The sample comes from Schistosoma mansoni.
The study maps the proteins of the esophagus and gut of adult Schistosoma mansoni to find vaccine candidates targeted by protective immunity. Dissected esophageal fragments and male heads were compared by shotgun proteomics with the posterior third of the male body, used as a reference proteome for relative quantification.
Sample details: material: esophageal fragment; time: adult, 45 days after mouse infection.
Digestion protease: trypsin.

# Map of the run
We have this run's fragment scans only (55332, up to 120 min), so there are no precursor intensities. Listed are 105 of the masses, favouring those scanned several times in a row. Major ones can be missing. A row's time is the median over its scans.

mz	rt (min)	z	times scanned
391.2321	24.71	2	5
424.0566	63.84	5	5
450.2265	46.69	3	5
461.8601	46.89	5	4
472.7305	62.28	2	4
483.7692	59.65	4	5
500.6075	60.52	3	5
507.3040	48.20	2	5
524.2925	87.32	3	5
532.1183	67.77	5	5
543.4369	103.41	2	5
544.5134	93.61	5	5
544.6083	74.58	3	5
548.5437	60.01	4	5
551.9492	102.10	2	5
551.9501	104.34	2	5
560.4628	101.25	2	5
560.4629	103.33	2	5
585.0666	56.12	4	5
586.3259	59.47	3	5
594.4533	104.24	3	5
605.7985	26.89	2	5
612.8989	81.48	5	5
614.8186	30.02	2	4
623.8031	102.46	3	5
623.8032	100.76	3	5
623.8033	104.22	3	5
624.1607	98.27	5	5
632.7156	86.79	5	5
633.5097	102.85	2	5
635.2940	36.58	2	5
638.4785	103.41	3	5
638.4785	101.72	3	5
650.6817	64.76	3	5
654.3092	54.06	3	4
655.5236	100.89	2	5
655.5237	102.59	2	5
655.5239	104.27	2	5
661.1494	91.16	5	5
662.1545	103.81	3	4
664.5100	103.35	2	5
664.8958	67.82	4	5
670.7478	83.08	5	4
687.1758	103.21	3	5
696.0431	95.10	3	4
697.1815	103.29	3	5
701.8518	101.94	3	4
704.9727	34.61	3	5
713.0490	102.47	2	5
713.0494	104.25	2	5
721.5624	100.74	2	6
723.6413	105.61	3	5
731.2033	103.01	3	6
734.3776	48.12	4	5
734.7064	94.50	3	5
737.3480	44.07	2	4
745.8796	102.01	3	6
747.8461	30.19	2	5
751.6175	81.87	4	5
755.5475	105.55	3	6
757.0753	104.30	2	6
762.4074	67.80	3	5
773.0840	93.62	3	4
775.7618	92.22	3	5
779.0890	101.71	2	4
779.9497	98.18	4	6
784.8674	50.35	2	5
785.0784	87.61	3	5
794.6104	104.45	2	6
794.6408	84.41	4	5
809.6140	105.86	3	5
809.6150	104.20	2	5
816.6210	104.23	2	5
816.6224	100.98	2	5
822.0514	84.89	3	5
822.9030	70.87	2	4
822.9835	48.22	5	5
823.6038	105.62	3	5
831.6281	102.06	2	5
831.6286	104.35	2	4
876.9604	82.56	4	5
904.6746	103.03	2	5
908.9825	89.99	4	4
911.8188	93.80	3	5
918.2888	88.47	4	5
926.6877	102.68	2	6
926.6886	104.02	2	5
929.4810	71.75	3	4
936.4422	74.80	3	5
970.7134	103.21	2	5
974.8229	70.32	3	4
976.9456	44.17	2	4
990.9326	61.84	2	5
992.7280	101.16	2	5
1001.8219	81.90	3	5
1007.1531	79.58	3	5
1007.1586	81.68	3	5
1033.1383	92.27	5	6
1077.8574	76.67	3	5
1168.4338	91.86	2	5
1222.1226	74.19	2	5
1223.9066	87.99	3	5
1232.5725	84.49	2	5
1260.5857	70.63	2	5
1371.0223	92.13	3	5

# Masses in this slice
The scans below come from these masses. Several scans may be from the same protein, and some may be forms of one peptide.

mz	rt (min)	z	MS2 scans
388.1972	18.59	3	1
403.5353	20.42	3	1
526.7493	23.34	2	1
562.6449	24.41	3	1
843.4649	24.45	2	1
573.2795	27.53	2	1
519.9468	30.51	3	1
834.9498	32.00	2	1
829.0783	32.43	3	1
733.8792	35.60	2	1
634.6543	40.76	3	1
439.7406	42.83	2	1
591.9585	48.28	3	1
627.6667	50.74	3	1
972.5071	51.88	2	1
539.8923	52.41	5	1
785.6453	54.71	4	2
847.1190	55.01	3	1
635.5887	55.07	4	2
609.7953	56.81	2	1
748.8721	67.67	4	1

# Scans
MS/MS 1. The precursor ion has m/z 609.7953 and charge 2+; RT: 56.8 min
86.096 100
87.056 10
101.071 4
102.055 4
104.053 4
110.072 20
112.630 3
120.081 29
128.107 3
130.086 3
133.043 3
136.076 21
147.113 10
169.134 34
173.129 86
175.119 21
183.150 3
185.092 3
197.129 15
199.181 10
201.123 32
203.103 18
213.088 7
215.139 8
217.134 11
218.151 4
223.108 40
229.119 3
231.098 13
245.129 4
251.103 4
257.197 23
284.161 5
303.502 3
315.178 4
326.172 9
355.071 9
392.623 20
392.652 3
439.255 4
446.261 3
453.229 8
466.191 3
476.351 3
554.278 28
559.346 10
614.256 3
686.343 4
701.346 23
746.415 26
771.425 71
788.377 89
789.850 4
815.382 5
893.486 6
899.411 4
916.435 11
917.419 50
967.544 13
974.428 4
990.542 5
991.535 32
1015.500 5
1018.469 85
Peptide candidates:
1) SLTESFTFMR - very high, 99%
Source protein: Syntaxin, putative (A0A5K4EPH1)
Marked peaks:
Imm-L/I: 86.096
Imm-E: 102.055
Imm-M: 104.053
Imm-F: 120.081
a2: 173.129
y1: 175.119
int(LT-H2O): 197.129
b2: 201.123
int(TE-CO): 203.103
int(TE-H2O): 213.088
int(LT): 215.139
int(TE): 231.098
b3-H2O: 284.161
y3: 453.229
y4: 554.278
y5: 701.346
y6: 788.377
y7-H2O: 899.411
y7: 917.419
y8: 1018.469

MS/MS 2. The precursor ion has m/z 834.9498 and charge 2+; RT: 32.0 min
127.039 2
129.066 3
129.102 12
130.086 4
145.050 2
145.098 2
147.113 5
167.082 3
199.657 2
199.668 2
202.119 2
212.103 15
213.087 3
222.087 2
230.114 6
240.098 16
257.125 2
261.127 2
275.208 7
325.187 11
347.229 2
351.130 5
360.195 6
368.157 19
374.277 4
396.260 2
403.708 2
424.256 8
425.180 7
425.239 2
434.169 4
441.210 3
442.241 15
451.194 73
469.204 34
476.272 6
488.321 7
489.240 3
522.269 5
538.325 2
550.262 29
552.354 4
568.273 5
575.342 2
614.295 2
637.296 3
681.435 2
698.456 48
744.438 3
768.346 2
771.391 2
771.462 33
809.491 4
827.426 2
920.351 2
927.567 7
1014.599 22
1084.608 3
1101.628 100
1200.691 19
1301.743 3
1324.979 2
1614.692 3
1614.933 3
Peptide candidates:
1) [-17.0265]-QQQTVSSTQPLNVKK - very high, 99%
Source protein: Dolichyl-diphosphooligosaccharide--protein glycosyltransferase subunit 2 (G4LWX4)
Marked peaks:
y1-H2O: 129.102
y1-NH3: 130.086
y1: 147.113
int(QT-CO): 202.119
a2: 212.103
b2-H2O: 222.087
int(QT): 230.114
b2: 240.098
int(QQ): 257.125
y2: 275.208
int(PLN): 325.187
b3-NH3: 351.130
b3: 368.157
y3: 374.277
int(PLNV): 424.256
a4: 441.210
b4-H2O: 451.194
b4: 469.204
y4: 488.321
b5-H2O: 550.262
int(PLNVK): 552.354
b5: 568.273
b6-H2O: 637.296
y6-NH3: 681.435
y6: 698.456
y7-NH3: 809.491
y8: 927.567
y9: 1014.599
y10-NH3: 1084.608
y10: 1101.628
y11: 1200.691
y12: 1301.743

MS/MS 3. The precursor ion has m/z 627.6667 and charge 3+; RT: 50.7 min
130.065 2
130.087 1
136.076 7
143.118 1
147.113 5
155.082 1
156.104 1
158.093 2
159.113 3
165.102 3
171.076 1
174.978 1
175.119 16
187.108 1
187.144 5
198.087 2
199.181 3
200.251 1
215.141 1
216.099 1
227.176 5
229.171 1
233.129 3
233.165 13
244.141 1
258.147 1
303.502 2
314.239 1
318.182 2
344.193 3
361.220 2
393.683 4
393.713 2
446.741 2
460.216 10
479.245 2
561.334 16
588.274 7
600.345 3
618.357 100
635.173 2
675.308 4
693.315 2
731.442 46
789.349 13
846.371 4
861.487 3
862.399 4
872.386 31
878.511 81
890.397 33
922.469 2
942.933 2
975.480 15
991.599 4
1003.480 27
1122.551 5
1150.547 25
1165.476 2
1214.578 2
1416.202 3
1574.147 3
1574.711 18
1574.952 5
Peptide candidates:
1) SRTDQSNTLFIGSISVR - very high, 99%
Source protein: Dolichyl-diphosphooligosaccharide--protein glycosyltransferase subunit 2 (G4LWX4)
Marked peaks:
y1-NH3: 158.093
int(SV-CO): 159.113
y1: 175.119
int(SV): 187.108
int(TL-CO): 187.144
int(QS-H2O): 198.087
int(TL): 215.141
int(QS): 216.099
b2: 244.141
int(IGS): 258.147
int(FIG): 318.182
y3-NH3: 344.193
y3: 361.220
b4: 460.216
y5: 561.334
b5: 588.274
y6-H2O: 600.345
y6: 618.357
b6: 675.308
y7: 731.442
b7: 789.349
y8-NH3: 861.487
a8: 862.399
b8-H2O: 872.386
y8: 878.511
b8: 890.397
a9: 975.480
y9: 991.599
b9: 1003.480
a10: 1122.551
b10: 1150.547

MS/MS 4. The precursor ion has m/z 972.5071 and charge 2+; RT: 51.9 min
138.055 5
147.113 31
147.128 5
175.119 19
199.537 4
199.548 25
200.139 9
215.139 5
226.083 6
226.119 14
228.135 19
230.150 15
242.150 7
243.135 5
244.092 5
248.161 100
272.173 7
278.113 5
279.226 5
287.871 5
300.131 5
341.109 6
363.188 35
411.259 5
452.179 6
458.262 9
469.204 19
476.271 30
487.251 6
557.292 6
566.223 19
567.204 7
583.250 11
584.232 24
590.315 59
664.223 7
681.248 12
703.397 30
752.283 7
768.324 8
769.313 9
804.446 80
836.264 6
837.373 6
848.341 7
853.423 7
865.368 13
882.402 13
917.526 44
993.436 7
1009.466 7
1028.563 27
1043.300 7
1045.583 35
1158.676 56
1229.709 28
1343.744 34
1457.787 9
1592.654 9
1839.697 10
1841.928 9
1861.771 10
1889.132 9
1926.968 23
Peptide candidates:
1) QDDKNNALQLTLNLDTK - very high, 99%
Source protein: Dolichyl-diphosphooligosaccharide--protein glycosyltransferase subunit 2 (G4LWX4)
Marked peaks:
y1: 147.113
int(LN-CO): 200.139
int(LT): 215.139
b2-H2O: 226.083
int(LN): 228.135
y2-H2O: 230.150
int(LQ): 242.150
b2: 244.092
y2: 248.161
int(NNA): 300.131
b3-H2O: 341.109
y3: 363.188
y4-H2O: 458.262
b4-H2O: 469.204
y4: 476.271
b5-H2O: 583.250
b5-NH3: 584.232
y5: 590.315
y6: 703.397
b7-H2O: 768.324
b7-NH3: 769.313
y7: 804.446
b8-NH3: 882.402
y8: 917.526
b9-H2O: 1009.466
y9-NH3: 1028.563
y9: 1045.583
y10: 1158.676
y11: 1229.709
y12: 1343.744
y13: 1457.787

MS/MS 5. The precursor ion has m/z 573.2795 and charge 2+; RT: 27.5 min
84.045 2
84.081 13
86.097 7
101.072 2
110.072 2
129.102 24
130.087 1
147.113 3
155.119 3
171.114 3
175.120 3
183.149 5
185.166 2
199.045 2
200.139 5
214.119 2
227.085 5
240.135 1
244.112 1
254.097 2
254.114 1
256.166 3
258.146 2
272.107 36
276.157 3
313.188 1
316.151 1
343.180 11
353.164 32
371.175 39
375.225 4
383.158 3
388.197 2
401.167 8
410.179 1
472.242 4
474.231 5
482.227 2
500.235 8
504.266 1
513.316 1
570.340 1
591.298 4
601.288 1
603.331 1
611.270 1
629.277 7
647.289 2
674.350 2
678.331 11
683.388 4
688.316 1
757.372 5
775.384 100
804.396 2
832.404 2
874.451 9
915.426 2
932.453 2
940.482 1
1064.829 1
Peptide candidates:
1) C[+39.9949]KVPSSEVEK - moderate, 75%
Source protein: Dolichyl-diphosphooligosaccharide--protein glycosyltransferase subunit 2 (G4LWX4), if the peptide is right
Marked peaks:
Imm-E-H2O: 84.045
Imm-K-NH3: 84.081
y1-H2O: 129.102
y1-NH3: 130.087
y1: 147.113
a2: 244.112
b2-H2O: 254.097
y2-H2O: 258.146
b2: 272.107
y2: 276.157
int(SEV): 316.151
a3: 343.180
b3-H2O: 353.164
b3: 371.175
y3: 375.225
y7(2+): 388.197
int(PSSE): 401.167
int(PSSEV): 500.235
y4: 504.266
y5: 591.298
int(PSSEVE): 629.277
y6: 678.331
y7-H2O: 757.372
y7: 775.384
y8: 874.451

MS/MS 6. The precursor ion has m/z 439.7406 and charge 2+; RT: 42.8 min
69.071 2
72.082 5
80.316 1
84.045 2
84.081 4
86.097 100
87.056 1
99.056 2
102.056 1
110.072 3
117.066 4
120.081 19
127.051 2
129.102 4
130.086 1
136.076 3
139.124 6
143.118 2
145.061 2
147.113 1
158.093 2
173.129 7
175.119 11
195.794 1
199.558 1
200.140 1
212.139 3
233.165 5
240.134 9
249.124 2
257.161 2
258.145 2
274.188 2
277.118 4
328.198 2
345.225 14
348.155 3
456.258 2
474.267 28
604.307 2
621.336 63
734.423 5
Peptide candidates:
1) GSIFEAVR - very high, 99%
Source protein: NDRG4 protein (S33 family) (A0A5K4EMY6)
Marked peaks:
Imm-V: 72.082
Imm-E-H2O: 84.045
Imm-L/I: 86.097
Imm-E: 102.056
a2: 117.066
Imm-F: 120.081
b2-H2O: 127.051
b2: 145.061
y1-NH3: 158.093
y1: 175.119
b3-H2O: 240.134
int(FE-CO): 249.124
y2-NH3: 257.161
b3: 258.145
y2: 274.188
int(FE): 277.118
y3-NH3: 328.198
y3: 345.225
int(FEA): 348.155
y4-H2O: 456.258
y4: 474.267
y5-NH3: 604.307
y5: 621.336
y6: 734.423

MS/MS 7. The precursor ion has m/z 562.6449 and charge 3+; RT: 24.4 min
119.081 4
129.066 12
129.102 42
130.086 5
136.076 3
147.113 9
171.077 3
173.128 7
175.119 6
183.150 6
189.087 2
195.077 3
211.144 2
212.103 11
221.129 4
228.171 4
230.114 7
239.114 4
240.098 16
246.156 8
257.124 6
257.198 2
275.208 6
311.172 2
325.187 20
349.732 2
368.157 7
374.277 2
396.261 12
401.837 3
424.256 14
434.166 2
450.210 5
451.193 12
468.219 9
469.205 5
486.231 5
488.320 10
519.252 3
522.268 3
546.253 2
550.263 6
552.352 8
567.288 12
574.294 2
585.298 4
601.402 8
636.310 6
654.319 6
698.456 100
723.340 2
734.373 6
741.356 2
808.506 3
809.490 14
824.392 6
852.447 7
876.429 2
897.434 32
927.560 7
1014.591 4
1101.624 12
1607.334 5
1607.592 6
Relative to scan 2, this peptide measures about 17.03 Da heavier. Recurring here: that scan's y1, y2, y3, y4, y6, y8, y9 and y10. Moved by the same mass: scan 2's b2 to 257.124, b4 to 486.231, b5 to 585.298.
Peptide candidates:
1) QQQTVSSTQPLNVKK - very high, 99%
Source protein: Dolichyl-diphosphooligosaccharide--protein glycosyltransferase subunit 2 (G4LWX4)
Marked peaks:
y1-H2O: 129.102
y1-NH3: 130.086
y1: 147.113
int(ST-H2O): 171.077
int(PL-CO): 183.150
int(ST): 189.087
int(PL): 211.144
int(QT-H2O): 212.103
int(VK): 228.171
int(QT): 230.114
b2-H2O: 239.114
b2-NH3: 240.098
b2: 257.124
y2-H2O: 257.198
y2: 275.208
int(PLN): 325.187
y6(2+): 349.732
b3-NH3: 368.157
y3: 374.277
int(PLNV): 424.256
b4-H2O: 468.219
b4-NH3: 469.205
b4: 486.231
y4: 488.320
int(PLNVK): 552.352
b5-H2O: 567.288
b5: 585.298
y5: 601.402
b6-H2O: 654.319
y6: 698.456
b7-H2O: 741.356
y7-NH3: 809.490
y8: 927.560
y9: 1014.591
y10: 1101.624

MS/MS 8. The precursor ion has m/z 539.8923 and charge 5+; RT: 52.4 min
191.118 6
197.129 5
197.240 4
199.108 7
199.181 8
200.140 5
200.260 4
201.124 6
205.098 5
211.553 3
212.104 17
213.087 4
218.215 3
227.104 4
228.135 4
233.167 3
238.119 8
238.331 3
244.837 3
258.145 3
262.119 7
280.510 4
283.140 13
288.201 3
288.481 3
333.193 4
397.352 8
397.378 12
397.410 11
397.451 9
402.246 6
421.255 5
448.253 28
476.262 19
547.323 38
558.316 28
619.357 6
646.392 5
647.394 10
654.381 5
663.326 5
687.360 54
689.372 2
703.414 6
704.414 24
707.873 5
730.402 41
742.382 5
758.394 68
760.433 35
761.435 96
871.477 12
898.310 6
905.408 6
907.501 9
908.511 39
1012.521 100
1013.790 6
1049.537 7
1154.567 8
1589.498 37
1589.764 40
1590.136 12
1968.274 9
Peptide candidates:
1) RAFTPNAIIGSGPTTAKPEIDHVFR - high, 90%
Source protein: Dolichyl-diphosphooligosaccharide--protein glycosyltransferase subunit 2 (G4LWX4)
Marked peaks:
int(IGS): 258.145
int(PNA): 283.140
y3: 421.255
b4: 476.262
y4: 558.316
b6: 687.360
a7: 730.402
b7: 758.394
b8: 871.477
y8: 1012.521
Probable co-eluting peptide: GLFGGVVSVSR, 2+, precursor 539.31. Ions: y4 448.253, y5 547.323, y6 646.392, y7 703.414, y8 760.433, y9 907.501

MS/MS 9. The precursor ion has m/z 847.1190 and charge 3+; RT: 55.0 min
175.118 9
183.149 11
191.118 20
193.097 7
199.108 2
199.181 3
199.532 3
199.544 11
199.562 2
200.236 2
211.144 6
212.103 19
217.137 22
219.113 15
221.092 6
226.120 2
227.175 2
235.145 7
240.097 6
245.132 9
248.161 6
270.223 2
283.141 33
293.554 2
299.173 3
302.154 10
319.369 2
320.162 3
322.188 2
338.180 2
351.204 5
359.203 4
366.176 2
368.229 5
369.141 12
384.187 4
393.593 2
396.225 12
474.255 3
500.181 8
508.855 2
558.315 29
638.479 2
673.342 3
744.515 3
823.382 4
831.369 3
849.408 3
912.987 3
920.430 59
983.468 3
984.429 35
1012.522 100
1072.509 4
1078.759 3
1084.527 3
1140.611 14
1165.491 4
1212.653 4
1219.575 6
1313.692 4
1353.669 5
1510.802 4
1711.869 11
Peptide candidates:
1) AFTPNAIIGSGPTTAKPEIDHVFR - high, 90%
Source protein: Dolichyl-diphosphooligosaccharide--protein glycosyltransferase subunit 2 (G4LWX4)
Marked peaks:
y1: 175.118
a2: 191.118
b2: 219.113
int(PNA): 283.141
int(NAI): 299.173
b3-H2O: 302.154
b3: 320.162
y2: 322.188
int(IDH): 366.176
int(TPNA): 384.187
int(PNAI): 396.225
y4: 558.315
y5: 673.342
y17(2+): 912.987
y8: 1012.522
y9: 1140.611
y13: 1510.802
y16: 1711.869

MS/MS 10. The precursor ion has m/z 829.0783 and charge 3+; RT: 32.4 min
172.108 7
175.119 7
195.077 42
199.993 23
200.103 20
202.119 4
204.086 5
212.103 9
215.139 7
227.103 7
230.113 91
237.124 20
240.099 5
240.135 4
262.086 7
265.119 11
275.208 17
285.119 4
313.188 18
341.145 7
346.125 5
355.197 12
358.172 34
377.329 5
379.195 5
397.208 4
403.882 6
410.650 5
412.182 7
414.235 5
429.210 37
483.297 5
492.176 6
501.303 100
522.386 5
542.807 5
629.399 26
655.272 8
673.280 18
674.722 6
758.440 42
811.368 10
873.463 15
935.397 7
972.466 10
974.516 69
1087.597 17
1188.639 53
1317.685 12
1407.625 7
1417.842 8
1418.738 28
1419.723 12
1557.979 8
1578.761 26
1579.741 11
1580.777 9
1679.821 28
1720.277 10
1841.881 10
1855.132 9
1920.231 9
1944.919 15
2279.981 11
Peptide candidates:
1) TQQAITYTC[+57.0215]TETITDEKPEKK - very high, 99%
Source protein: Dolichyl-diphosphooligosaccharide--protein glycosyltransferase subunit 2 (G4LWX4)
Marked peaks:
int(QA-CO): 172.108
int(QA): 200.103
a2: 202.119
b2-H2O: 212.103
int(IT): 215.139
int(PE): 227.103
b2: 230.113
int(TY-CO): 237.124
int(TC[+57.0215]): 262.086
int(TY): 265.119
y2: 275.208
int(QAI): 313.188
b3-NH3: 341.145
int(TDE): 346.125
int(EKP): 355.197
b3: 358.172
b4-NH3: 412.182
int(QAIT): 414.235
b4: 429.210
y4-H2O: 483.297
int(TC[+57.0215]TE): 492.176
y4: 501.303
y5: 629.399
y6: 758.440
y7: 873.463
y16(2+): 972.466
y8: 974.516
y9: 1087.597
y10: 1188.639
y11: 1317.685
y12: 1418.738
y13: 1578.761
y14: 1679.821

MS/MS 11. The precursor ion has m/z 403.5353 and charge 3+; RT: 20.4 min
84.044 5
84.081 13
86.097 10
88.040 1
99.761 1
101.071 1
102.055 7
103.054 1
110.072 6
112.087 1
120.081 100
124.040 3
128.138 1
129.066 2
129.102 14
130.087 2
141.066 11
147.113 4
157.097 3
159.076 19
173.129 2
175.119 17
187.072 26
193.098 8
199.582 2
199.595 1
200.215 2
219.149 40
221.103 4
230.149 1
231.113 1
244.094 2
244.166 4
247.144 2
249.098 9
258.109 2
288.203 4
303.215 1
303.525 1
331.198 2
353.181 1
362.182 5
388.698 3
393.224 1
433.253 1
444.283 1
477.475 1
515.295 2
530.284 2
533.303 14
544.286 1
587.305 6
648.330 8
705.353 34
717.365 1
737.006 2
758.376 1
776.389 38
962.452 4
Peptide candidates:
1) FVGEAGDETKR - very high, 99%
Source protein: Dolichyl-diphosphooligosaccharide--protein glycosyltransferase subunit 2 (G4LWX4)
Marked peaks:
Imm-E-H2O: 84.044
Imm-K-NH3: 84.081
Imm-D: 88.040
int(AG-CO): 101.071
Imm-E: 102.055
Imm-R-NH3: 112.087
Imm-F: 120.081
int(AG): 129.066
int(VG-CO): 129.102
int(VG): 157.097
int(GE-CO): 159.076
y1: 175.119
int(GE): 187.072
a2: 219.149
int(TK): 230.149
int(AGD): 244.094
b2: 247.144
int(GEA): 258.109
y2: 303.215
y6(2+): 353.181
y7(2+): 388.698
y4-H2O: 515.295
y4: 533.303
y5: 648.330
y6: 705.353
y7-H2O: 758.376
y7: 776.389
y9: 962.452

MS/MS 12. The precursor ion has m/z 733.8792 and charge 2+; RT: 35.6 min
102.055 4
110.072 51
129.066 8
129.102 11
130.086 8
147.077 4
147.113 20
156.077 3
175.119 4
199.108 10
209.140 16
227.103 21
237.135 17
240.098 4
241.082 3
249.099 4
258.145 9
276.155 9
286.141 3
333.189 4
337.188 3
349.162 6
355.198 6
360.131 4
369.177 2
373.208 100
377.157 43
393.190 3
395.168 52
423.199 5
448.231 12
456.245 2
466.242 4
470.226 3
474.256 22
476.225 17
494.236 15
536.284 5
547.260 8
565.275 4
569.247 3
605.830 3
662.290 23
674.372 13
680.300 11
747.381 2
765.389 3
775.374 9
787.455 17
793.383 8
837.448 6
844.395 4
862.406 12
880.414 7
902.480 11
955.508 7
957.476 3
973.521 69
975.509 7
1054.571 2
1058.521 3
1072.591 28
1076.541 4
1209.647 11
Peptide candidates:
1) EQHVADISLTPEK - very high, 99%
Source protein: Dolichyl-diphosphooligosaccharide--protein glycosyltransferase subunit 2 (G4LWX4)
Marked peaks:
a1: 102.055
Imm-H: 110.072
y1-H2O: 129.102
y1-NH3: 130.086
y1: 147.113
int(TP): 199.108
int(HV-CO): 209.140
int(PE): 227.103
int(HV): 237.135
b2-H2O: 240.098
b2-NH3: 241.082
y2-H2O: 258.145
y2: 276.155
int(VAD): 286.141
y3-H2O: 355.198
y3: 373.208
b3-H2O: 377.157
b3: 395.168
int(HVAD): 423.199
y4-H2O: 456.245
a4: 466.242
y4: 474.256
b4-H2O: 476.225
b4: 494.236
b5-H2O: 547.260
b5: 565.275
b6-H2O: 662.290
y6: 674.372
b6: 680.300
a7: 765.389
b7-H2O: 775.374
y7: 787.455
b7: 793.383
b8-H2O: 862.406
b8: 880.414
y8: 902.480
y9-H2O: 955.508
y9: 973.521
y10-H2O: 1054.571
y10: 1072.591
b10-H2O: 1076.541
y11: 1209.647

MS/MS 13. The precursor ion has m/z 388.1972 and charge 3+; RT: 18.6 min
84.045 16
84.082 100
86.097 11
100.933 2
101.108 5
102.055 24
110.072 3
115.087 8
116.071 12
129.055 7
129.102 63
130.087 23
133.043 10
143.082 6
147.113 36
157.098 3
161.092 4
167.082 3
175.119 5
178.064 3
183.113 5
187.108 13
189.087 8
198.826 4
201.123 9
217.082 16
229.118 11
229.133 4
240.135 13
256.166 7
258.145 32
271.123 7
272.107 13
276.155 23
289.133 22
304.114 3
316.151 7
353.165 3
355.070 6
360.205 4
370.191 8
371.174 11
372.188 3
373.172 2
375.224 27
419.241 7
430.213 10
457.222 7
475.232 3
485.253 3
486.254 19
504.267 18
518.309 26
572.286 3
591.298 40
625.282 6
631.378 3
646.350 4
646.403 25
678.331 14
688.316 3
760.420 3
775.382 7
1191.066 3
Peptide candidates:
1) C[+57.0215]KVPSSEVEK - very high, 99%
Source protein: Dolichyl-diphosphooligosaccharide--protein glycosyltransferase subunit 2 (G4LWX4)
Marked peaks:
Imm-E-H2O: 84.045
Imm-K-NH3: 84.082
Imm-K: 101.108
Imm-E: 102.055
y1-H2O: 129.102
y1-NH3: 130.087
a1: 133.043
y1: 147.113
y2-H2O: 258.145
b2-H2O: 271.123
b2-NH3: 272.107
y2: 276.155
b2: 289.133
int(SSE): 304.114
int(SEV): 316.151
a3: 360.205
b3-H2O: 370.191
b3-NH3: 371.174
y3: 375.224
b4: 485.253
y4-H2O: 486.254
y4: 504.267
b5: 572.286
y5: 591.298
y6: 678.331
y7: 775.382

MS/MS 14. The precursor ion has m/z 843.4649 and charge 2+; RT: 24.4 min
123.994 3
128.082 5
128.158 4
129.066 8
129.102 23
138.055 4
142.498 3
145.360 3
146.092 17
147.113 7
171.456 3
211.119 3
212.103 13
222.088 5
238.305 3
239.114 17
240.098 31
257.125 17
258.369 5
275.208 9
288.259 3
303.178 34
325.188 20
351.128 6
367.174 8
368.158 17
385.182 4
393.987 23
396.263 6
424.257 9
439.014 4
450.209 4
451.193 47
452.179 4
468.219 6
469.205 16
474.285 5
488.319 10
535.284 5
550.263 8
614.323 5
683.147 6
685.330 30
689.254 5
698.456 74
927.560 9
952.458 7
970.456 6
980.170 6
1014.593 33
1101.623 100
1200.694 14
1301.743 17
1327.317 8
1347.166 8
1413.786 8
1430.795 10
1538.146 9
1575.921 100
The same neutral mass as scan 7, at another charge and at about the same time. Recurring here: scan 7's b2, y1, y2, y4, y6, y8, y9 and y10.
Peptide candidates:
1) QQQTVSSTQPLNVKK - very high, 99%
Source protein: Dolichyl-diphosphooligosaccharide--protein glycosyltransferase subunit 2 (G4LWX4)
Marked peaks:
y1-H2O: 129.102
y1: 147.113
b2-H2O: 239.114
b2-NH3: 240.098
b2: 257.125
y2: 275.208
int(PLN): 325.188
b3-H2O: 367.174
b3-NH3: 368.158
b3: 385.182
int(PLNV): 424.257
b4-H2O: 468.219
b4-NH3: 469.205
y4: 488.319
y6: 698.456
y8: 927.560
b9-H2O: 970.456
y9: 1014.593
y10: 1101.623
y11: 1200.694
y12: 1301.743

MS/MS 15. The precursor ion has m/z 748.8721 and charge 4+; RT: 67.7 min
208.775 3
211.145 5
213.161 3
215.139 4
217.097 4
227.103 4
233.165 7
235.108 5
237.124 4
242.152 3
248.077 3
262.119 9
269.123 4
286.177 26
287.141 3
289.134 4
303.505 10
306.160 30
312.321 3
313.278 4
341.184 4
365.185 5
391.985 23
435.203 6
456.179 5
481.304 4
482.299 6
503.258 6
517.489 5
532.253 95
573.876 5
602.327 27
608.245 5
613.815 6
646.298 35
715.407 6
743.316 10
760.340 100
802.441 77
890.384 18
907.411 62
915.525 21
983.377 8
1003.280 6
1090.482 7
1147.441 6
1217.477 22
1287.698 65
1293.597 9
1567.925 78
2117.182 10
Peptide candidates:
1) TAIITYHDIGTNHTSFLSLFNNPEMR - high, 90%
Source protein: NDRG4 protein (S33 family) (A0A5K4EMY6)
Marked peaks:
int(IT): 215.139
int(SF-H2O): 217.097
int(PE): 227.103
int(SF): 235.108
int(FN): 262.119
b3: 286.177
y2-NH3: 289.134
y2: 306.160
y3: 435.203
b5-H2O: 482.299
y4: 532.253
y5: 646.298
y6-NH3: 743.316
y6: 760.340
y7-NH3: 890.384
y7: 907.411

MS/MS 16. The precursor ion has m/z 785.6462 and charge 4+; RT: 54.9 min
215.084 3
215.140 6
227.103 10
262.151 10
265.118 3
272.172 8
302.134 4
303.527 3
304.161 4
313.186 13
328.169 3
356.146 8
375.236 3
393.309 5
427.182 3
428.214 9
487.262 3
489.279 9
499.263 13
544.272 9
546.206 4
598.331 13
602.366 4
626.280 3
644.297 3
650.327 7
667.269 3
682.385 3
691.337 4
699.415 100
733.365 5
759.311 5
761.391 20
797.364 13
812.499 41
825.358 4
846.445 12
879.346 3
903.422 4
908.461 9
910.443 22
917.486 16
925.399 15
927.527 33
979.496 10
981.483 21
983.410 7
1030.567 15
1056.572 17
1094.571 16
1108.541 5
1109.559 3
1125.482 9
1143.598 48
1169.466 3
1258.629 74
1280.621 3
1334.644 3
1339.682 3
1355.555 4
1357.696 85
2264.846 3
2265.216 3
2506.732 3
Peptide candidates:
1) VPNPDAAC[+57.0215]LSLNKPITNPEEAFYVSAGHK - high, 90%
Source protein: Dolichyl-diphosphooligosaccharide--protein glycosyltransferase subunit 2 (G4LWX4)
Marked peaks:
y5: 499.263
y6: 598.331
y7: 761.391
a8: 797.364
b8: 825.358
b16(2+): 846.445
y8: 908.461
y9: 979.496
y10: 1108.541
y12: 1334.644

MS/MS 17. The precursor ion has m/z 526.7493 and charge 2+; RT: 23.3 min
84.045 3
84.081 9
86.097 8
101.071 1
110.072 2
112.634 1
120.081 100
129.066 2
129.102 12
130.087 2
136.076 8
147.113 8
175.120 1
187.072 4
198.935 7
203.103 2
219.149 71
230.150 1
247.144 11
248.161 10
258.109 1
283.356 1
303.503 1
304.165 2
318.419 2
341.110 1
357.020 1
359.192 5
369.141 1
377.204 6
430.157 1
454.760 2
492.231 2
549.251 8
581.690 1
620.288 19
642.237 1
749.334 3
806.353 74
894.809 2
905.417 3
Against scan 11, this peptide measures about 156.10 Da lighter. The peaks in common include that scan's b2. Moved by the same mass: that scan's y2 to 147.113 (y1 here), y4 to 377.204 (y3 here), y5 to 492.231 (y4 here), y6 to 549.251 (y5 here), y7 to 620.288 (y6 here).
Peptide candidates:
1) FVGEAGDETK - very high, 99%
Source protein: Dolichyl-diphosphooligosaccharide--protein glycosyltransferase subunit 2 (G4LWX4)
Marked peaks:
Imm-E-H2O: 84.045
Imm-K-NH3: 84.081
int(AG-CO): 101.071
Imm-F: 120.081
int(AG): 129.066
y1-H2O: 129.102
y1-NH3: 130.087
y1: 147.113
int(GE): 187.072
a2: 219.149
y2-H2O: 230.150
b2: 247.144
y2: 248.161
int(GEA): 258.109
b3: 304.165
y3-H2O: 359.192
y3: 377.204
y4: 492.231
y5: 549.251
y6: 620.288
y7: 749.334
y8: 806.353
y9: 905.417

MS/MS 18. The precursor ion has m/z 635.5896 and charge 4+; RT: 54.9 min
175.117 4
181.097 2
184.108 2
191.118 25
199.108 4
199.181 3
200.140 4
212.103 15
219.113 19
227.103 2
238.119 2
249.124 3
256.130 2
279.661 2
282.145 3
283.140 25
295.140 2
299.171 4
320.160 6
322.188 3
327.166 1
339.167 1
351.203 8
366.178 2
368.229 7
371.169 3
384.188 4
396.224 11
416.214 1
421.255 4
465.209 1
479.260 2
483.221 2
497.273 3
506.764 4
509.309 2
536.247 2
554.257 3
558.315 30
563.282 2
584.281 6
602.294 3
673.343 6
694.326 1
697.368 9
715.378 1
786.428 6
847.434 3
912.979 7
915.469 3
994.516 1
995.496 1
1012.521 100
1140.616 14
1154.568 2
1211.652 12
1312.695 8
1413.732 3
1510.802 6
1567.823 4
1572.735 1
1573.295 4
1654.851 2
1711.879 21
Same neutral mass as scan 9, in a different charge state and at about the same time. Recurring here: scan 9's y2, y4, y5, y8, y9, y13, y16 and y17(2+).
Peptide candidates:
1) AFTPNAIIGSGPTTAKPEIDHVFR - very high, 99%
Source protein: Dolichyl-diphosphooligosaccharide--protein glycosyltransferase subunit 2 (G4LWX4)
Marked peaks:
y1: 175.117
int(TP-H2O): 181.097
int(PN-CO): 184.108
a2: 191.118
int(TP): 199.108
int(AK): 200.140
int(PN): 212.103
b2: 219.113
int(PE): 227.103
int(GPT-H2O): 238.119
int(FT): 249.124
int(GPT): 256.130
y4(2+): 279.661
int(PNA): 283.140
int(NAI): 299.171
b3: 320.160
y2: 322.188
int(IDH): 366.178
int(TPNA): 384.188
int(PNAI): 396.224
y3: 421.255
y8(2+): 506.764
int(PNAII): 509.309
y4: 558.315
b6-H2O: 584.281
b6: 602.294
y5: 673.343
b7-H2O: 697.368
b7: 715.378
y6: 786.428
y16-H2O(2+): 847.434
y17(2+): 912.979
y7: 915.469
y8-H2O: 994.516
y8-NH3: 995.496
y8: 1012.521
y9: 1140.616
y10: 1211.652
y11: 1312.695
y13: 1510.802
y14: 1567.823
y15: 1654.851
y16: 1711.879

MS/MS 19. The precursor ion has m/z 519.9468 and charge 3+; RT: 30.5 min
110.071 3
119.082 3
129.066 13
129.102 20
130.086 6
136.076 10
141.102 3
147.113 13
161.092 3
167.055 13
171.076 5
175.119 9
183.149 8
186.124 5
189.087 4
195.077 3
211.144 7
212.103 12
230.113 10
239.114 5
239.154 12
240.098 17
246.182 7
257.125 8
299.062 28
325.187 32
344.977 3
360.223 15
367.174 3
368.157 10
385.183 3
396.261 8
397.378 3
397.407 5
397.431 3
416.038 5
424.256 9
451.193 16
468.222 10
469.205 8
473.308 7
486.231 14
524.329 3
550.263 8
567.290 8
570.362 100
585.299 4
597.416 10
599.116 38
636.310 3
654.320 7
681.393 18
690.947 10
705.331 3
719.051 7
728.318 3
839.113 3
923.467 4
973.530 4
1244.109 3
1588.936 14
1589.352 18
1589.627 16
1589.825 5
Against scan 7, this peptide measures about 128.09 Da lighter. Shared peaks include that scan's b2, b4, b5 and y1. Shifted by that mass: that scan's y3 to 246.182 (y2 here), y4 to 360.223 (y3 here), y5 to 473.308 (y4 here), y6 to 570.362 (y5 here), y10 to 973.530 (y9 here).
Peptide candidates:
1) QQQTVSSTQPLNVK - very high, 99%
Source protein: Dolichyl-diphosphooligosaccharide--protein glycosyltransferase subunit 2 (G4LWX4)
Marked peaks:
y1-H2O: 129.102
y1-NH3: 130.086
y1: 147.113
b2-H2O: 239.114
b2-NH3: 240.098
y2: 246.182
b2: 257.125
int(PLN): 325.187
y3: 360.223
b3-H2O: 367.174
b3-NH3: 368.157
b3: 385.183
int(PLNV): 424.256
b4-H2O: 468.222
b4-NH3: 469.205
y4: 473.308
b4: 486.231
b5-H2O: 567.290
y5: 570.362
b5: 585.299
b6-H2O: 654.320
y6-NH3: 681.393
y9: 973.530

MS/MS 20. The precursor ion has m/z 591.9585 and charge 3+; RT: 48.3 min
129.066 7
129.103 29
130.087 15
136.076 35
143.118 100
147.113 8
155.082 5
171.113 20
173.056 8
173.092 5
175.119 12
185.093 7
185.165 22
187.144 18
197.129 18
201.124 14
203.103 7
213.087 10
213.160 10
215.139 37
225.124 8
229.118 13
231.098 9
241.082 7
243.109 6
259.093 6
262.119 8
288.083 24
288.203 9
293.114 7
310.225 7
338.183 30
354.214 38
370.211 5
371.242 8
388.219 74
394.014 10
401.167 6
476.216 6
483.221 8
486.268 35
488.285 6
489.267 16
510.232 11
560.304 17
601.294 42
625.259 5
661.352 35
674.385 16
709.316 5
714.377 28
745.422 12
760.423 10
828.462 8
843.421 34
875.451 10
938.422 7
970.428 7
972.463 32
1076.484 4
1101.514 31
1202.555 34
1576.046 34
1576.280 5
Peptide candidates:
1) TTAGYYELDVTATPGSK - very high, 99%
Source protein: Dolichyl-diphosphooligosaccharide--protein glycosyltransferase subunit 2 (G4LWX4)
Marked peaks:
y1-H2O: 129.103
y1-NH3: 130.087
Imm-Y: 136.076
y1: 147.113
b2-H2O: 185.093
b2: 203.103
y4-H2O: 370.211
y4: 388.219
b5-H2O: 476.216
y5: 489.267
y6: 560.304
y7: 661.352
y8: 760.423
y9: 875.451

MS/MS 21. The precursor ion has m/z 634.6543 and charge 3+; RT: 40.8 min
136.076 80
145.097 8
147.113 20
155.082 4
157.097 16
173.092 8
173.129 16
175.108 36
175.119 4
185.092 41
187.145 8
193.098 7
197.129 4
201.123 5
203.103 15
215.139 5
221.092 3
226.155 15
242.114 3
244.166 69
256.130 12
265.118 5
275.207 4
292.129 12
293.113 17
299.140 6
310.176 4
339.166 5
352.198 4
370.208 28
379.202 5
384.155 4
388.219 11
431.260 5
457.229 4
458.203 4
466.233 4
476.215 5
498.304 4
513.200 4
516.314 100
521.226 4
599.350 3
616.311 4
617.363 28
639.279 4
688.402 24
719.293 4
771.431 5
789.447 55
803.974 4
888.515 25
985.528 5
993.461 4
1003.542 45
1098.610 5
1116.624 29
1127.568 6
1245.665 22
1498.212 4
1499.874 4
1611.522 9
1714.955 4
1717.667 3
Relative to scan 20, this peptide measures about 128.09 Da heavier. Recurring here: scan 20's b2 and y1. Shifted by that mass: that scan's y4 to 516.314 (y5 here), y5 to 617.363 (y6 here), y6 to 688.402 (y7 here), y7 to 789.447 (y8 here), y8 to 888.515 (y9 here).
Peptide candidates:
1) TTAGYYELDVTATPGSKK - very high, 99%
Source protein: Dolichyl-diphosphooligosaccharide--protein glycosyltransferase subunit 2 (G4LWX4)
Marked peaks:
Imm-Y: 136.076
int(TA-CO): 145.097
y1: 147.113
int(PG): 155.082
int(TA): 173.092
int(VT-CO): 173.129
a2: 175.108
b2-H2O: 185.092
int(GY-CO): 193.098
int(VT): 201.123
b2: 203.103
int(GY): 221.092
int(PGS): 242.114
b3-H2O: 256.130
int(YE-CO): 265.118
y2: 275.207
int(AGY): 292.129
int(YE): 293.113
int(PGSK): 370.208
int(GYY): 384.155
int(ELDV): 457.229
b5-H2O: 476.215
y5-H2O: 498.304
int(GYYE): 513.200
y5: 516.314
int(YELD): 521.226
y6-H2O: 599.350
y6: 617.363
b6-H2O: 639.279
y7: 688.402
y8-H2O: 771.431
y8: 789.447
y9: 888.515
y10-H2O: 985.528
y10: 1003.542
y11-H2O: 1098.610
y11: 1116.624
y12: 1245.665

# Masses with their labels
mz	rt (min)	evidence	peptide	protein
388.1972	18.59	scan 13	C[+57.0215]KVPSSEVEK	Dolichyl-diphosphooligosaccharide--protein glycosyltransferase subunit 2 (G4LWX4)
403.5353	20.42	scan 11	FVGEAGDETKR	Dolichyl-diphosphooligosaccharide--protein glycosyltransferase subunit 2 (G4LWX4)
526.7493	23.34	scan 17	FVGEAGDETK	Dolichyl-diphosphooligosaccharide--protein glycosyltransferase subunit 2 (G4LWX4)
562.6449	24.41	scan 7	QQQTVSSTQPLNVKK	Dolichyl-diphosphooligosaccharide--protein glycosyltransferase subunit 2 (G4LWX4)
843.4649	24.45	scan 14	QQQTVSSTQPLNVKK	Dolichyl-diphosphooligosaccharide--protein glycosyltransferase subunit 2 (G4LWX4)
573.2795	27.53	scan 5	C[+39.9949]KVPSSEVEK (uncertain)	Dolichyl-diphosphooligosaccharide--protein glycosyltransferase subunit 2 (G4LWX4), if the peptide is right
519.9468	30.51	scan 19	QQQTVSSTQPLNVK	Dolichyl-diphosphooligosaccharide--protein glycosyltransferase subunit 2 (G4LWX4)
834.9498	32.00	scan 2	[-17.0265]-QQQTVSSTQPLNVKK	Dolichyl-diphosphooligosaccharide--protein glycosyltransferase subunit 2 (G4LWX4)
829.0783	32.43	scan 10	TQQAITYTC[+57.0215]TETITDEKPEKK	Dolichyl-diphosphooligosaccharide--protein glycosyltransferase subunit 2 (G4LWX4)
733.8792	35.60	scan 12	EQHVADISLTPEK	Dolichyl-diphosphooligosaccharide--protein glycosyltransferase subunit 2 (G4LWX4)
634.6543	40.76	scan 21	TTAGYYELDVTATPGSKK	Dolichyl-diphosphooligosaccharide--protein glycosyltransferase subunit 2 (G4LWX4)
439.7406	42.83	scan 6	GSIFEAVR	NDRG4 protein (S33 family) (A0A5K4EMY6)
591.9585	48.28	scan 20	TTAGYYELDVTATPGSK	Dolichyl-diphosphooligosaccharide--protein glycosyltransferase subunit 2 (G4LWX4)
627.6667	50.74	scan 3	SRTDQSNTLFIGSISVR	Dolichyl-diphosphooligosaccharide--protein glycosyltransferase subunit 2 (G4LWX4)
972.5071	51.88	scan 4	QDDKNNALQLTLNLDTK	Dolichyl-diphosphooligosaccharide--protein glycosyltransferase subunit 2 (G4LWX4)
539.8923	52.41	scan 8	RAFTPNAIIGSGPTTAKPEIDHVFR	Dolichyl-diphosphooligosaccharide--protein glycosyltransferase subunit 2 (G4LWX4)
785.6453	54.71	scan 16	VPNPDAAC[+57.0215]LSLNKPITNPEEAFYVSAGHK	Dolichyl-diphosphooligosaccharide--protein glycosyltransferase subunit 2 (G4LWX4)
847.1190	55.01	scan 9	AFTPNAIIGSGPTTAKPEIDHVFR	Dolichyl-diphosphooligosaccharide--protein glycosyltransferase subunit 2 (G4LWX4)
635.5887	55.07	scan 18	AFTPNAIIGSGPTTAKPEIDHVFR	Dolichyl-diphosphooligosaccharide--protein glycosyltransferase subunit 2 (G4LWX4)
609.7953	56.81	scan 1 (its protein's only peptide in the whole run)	SLTESFTFMR	Syntaxin, putative (A0A5K4EPH1) (rests on one peptide)
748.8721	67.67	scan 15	TAIITYHDIGTNHTSFLSLFNNPEMR	NDRG4 protein (S33 family) (A0A5K4EMY6)

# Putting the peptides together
- Scans 2, 3, 4, 7, 8, 9, 10, 11, 12, 13, 14, 16, 17, 18, 19, 20 and 21: 14 peptides of Dolichyl-diphosphooligosaccharide--protein glycosyltransferase subunit 2 (G4LWX4). These scans cover residues 19-35, 72-100, 107-116, 355-389, 427-439, 486-506, 554-564, 585-609 and 707-721 of its 721 residues. Scan 5 may belong here too.
- Scans 6 and 15: 2 peptides of NDRG4 protein (S33 family) (A0A5K4EMY6). These scans cover residues 65-90 and 146-153 of its 424 residues.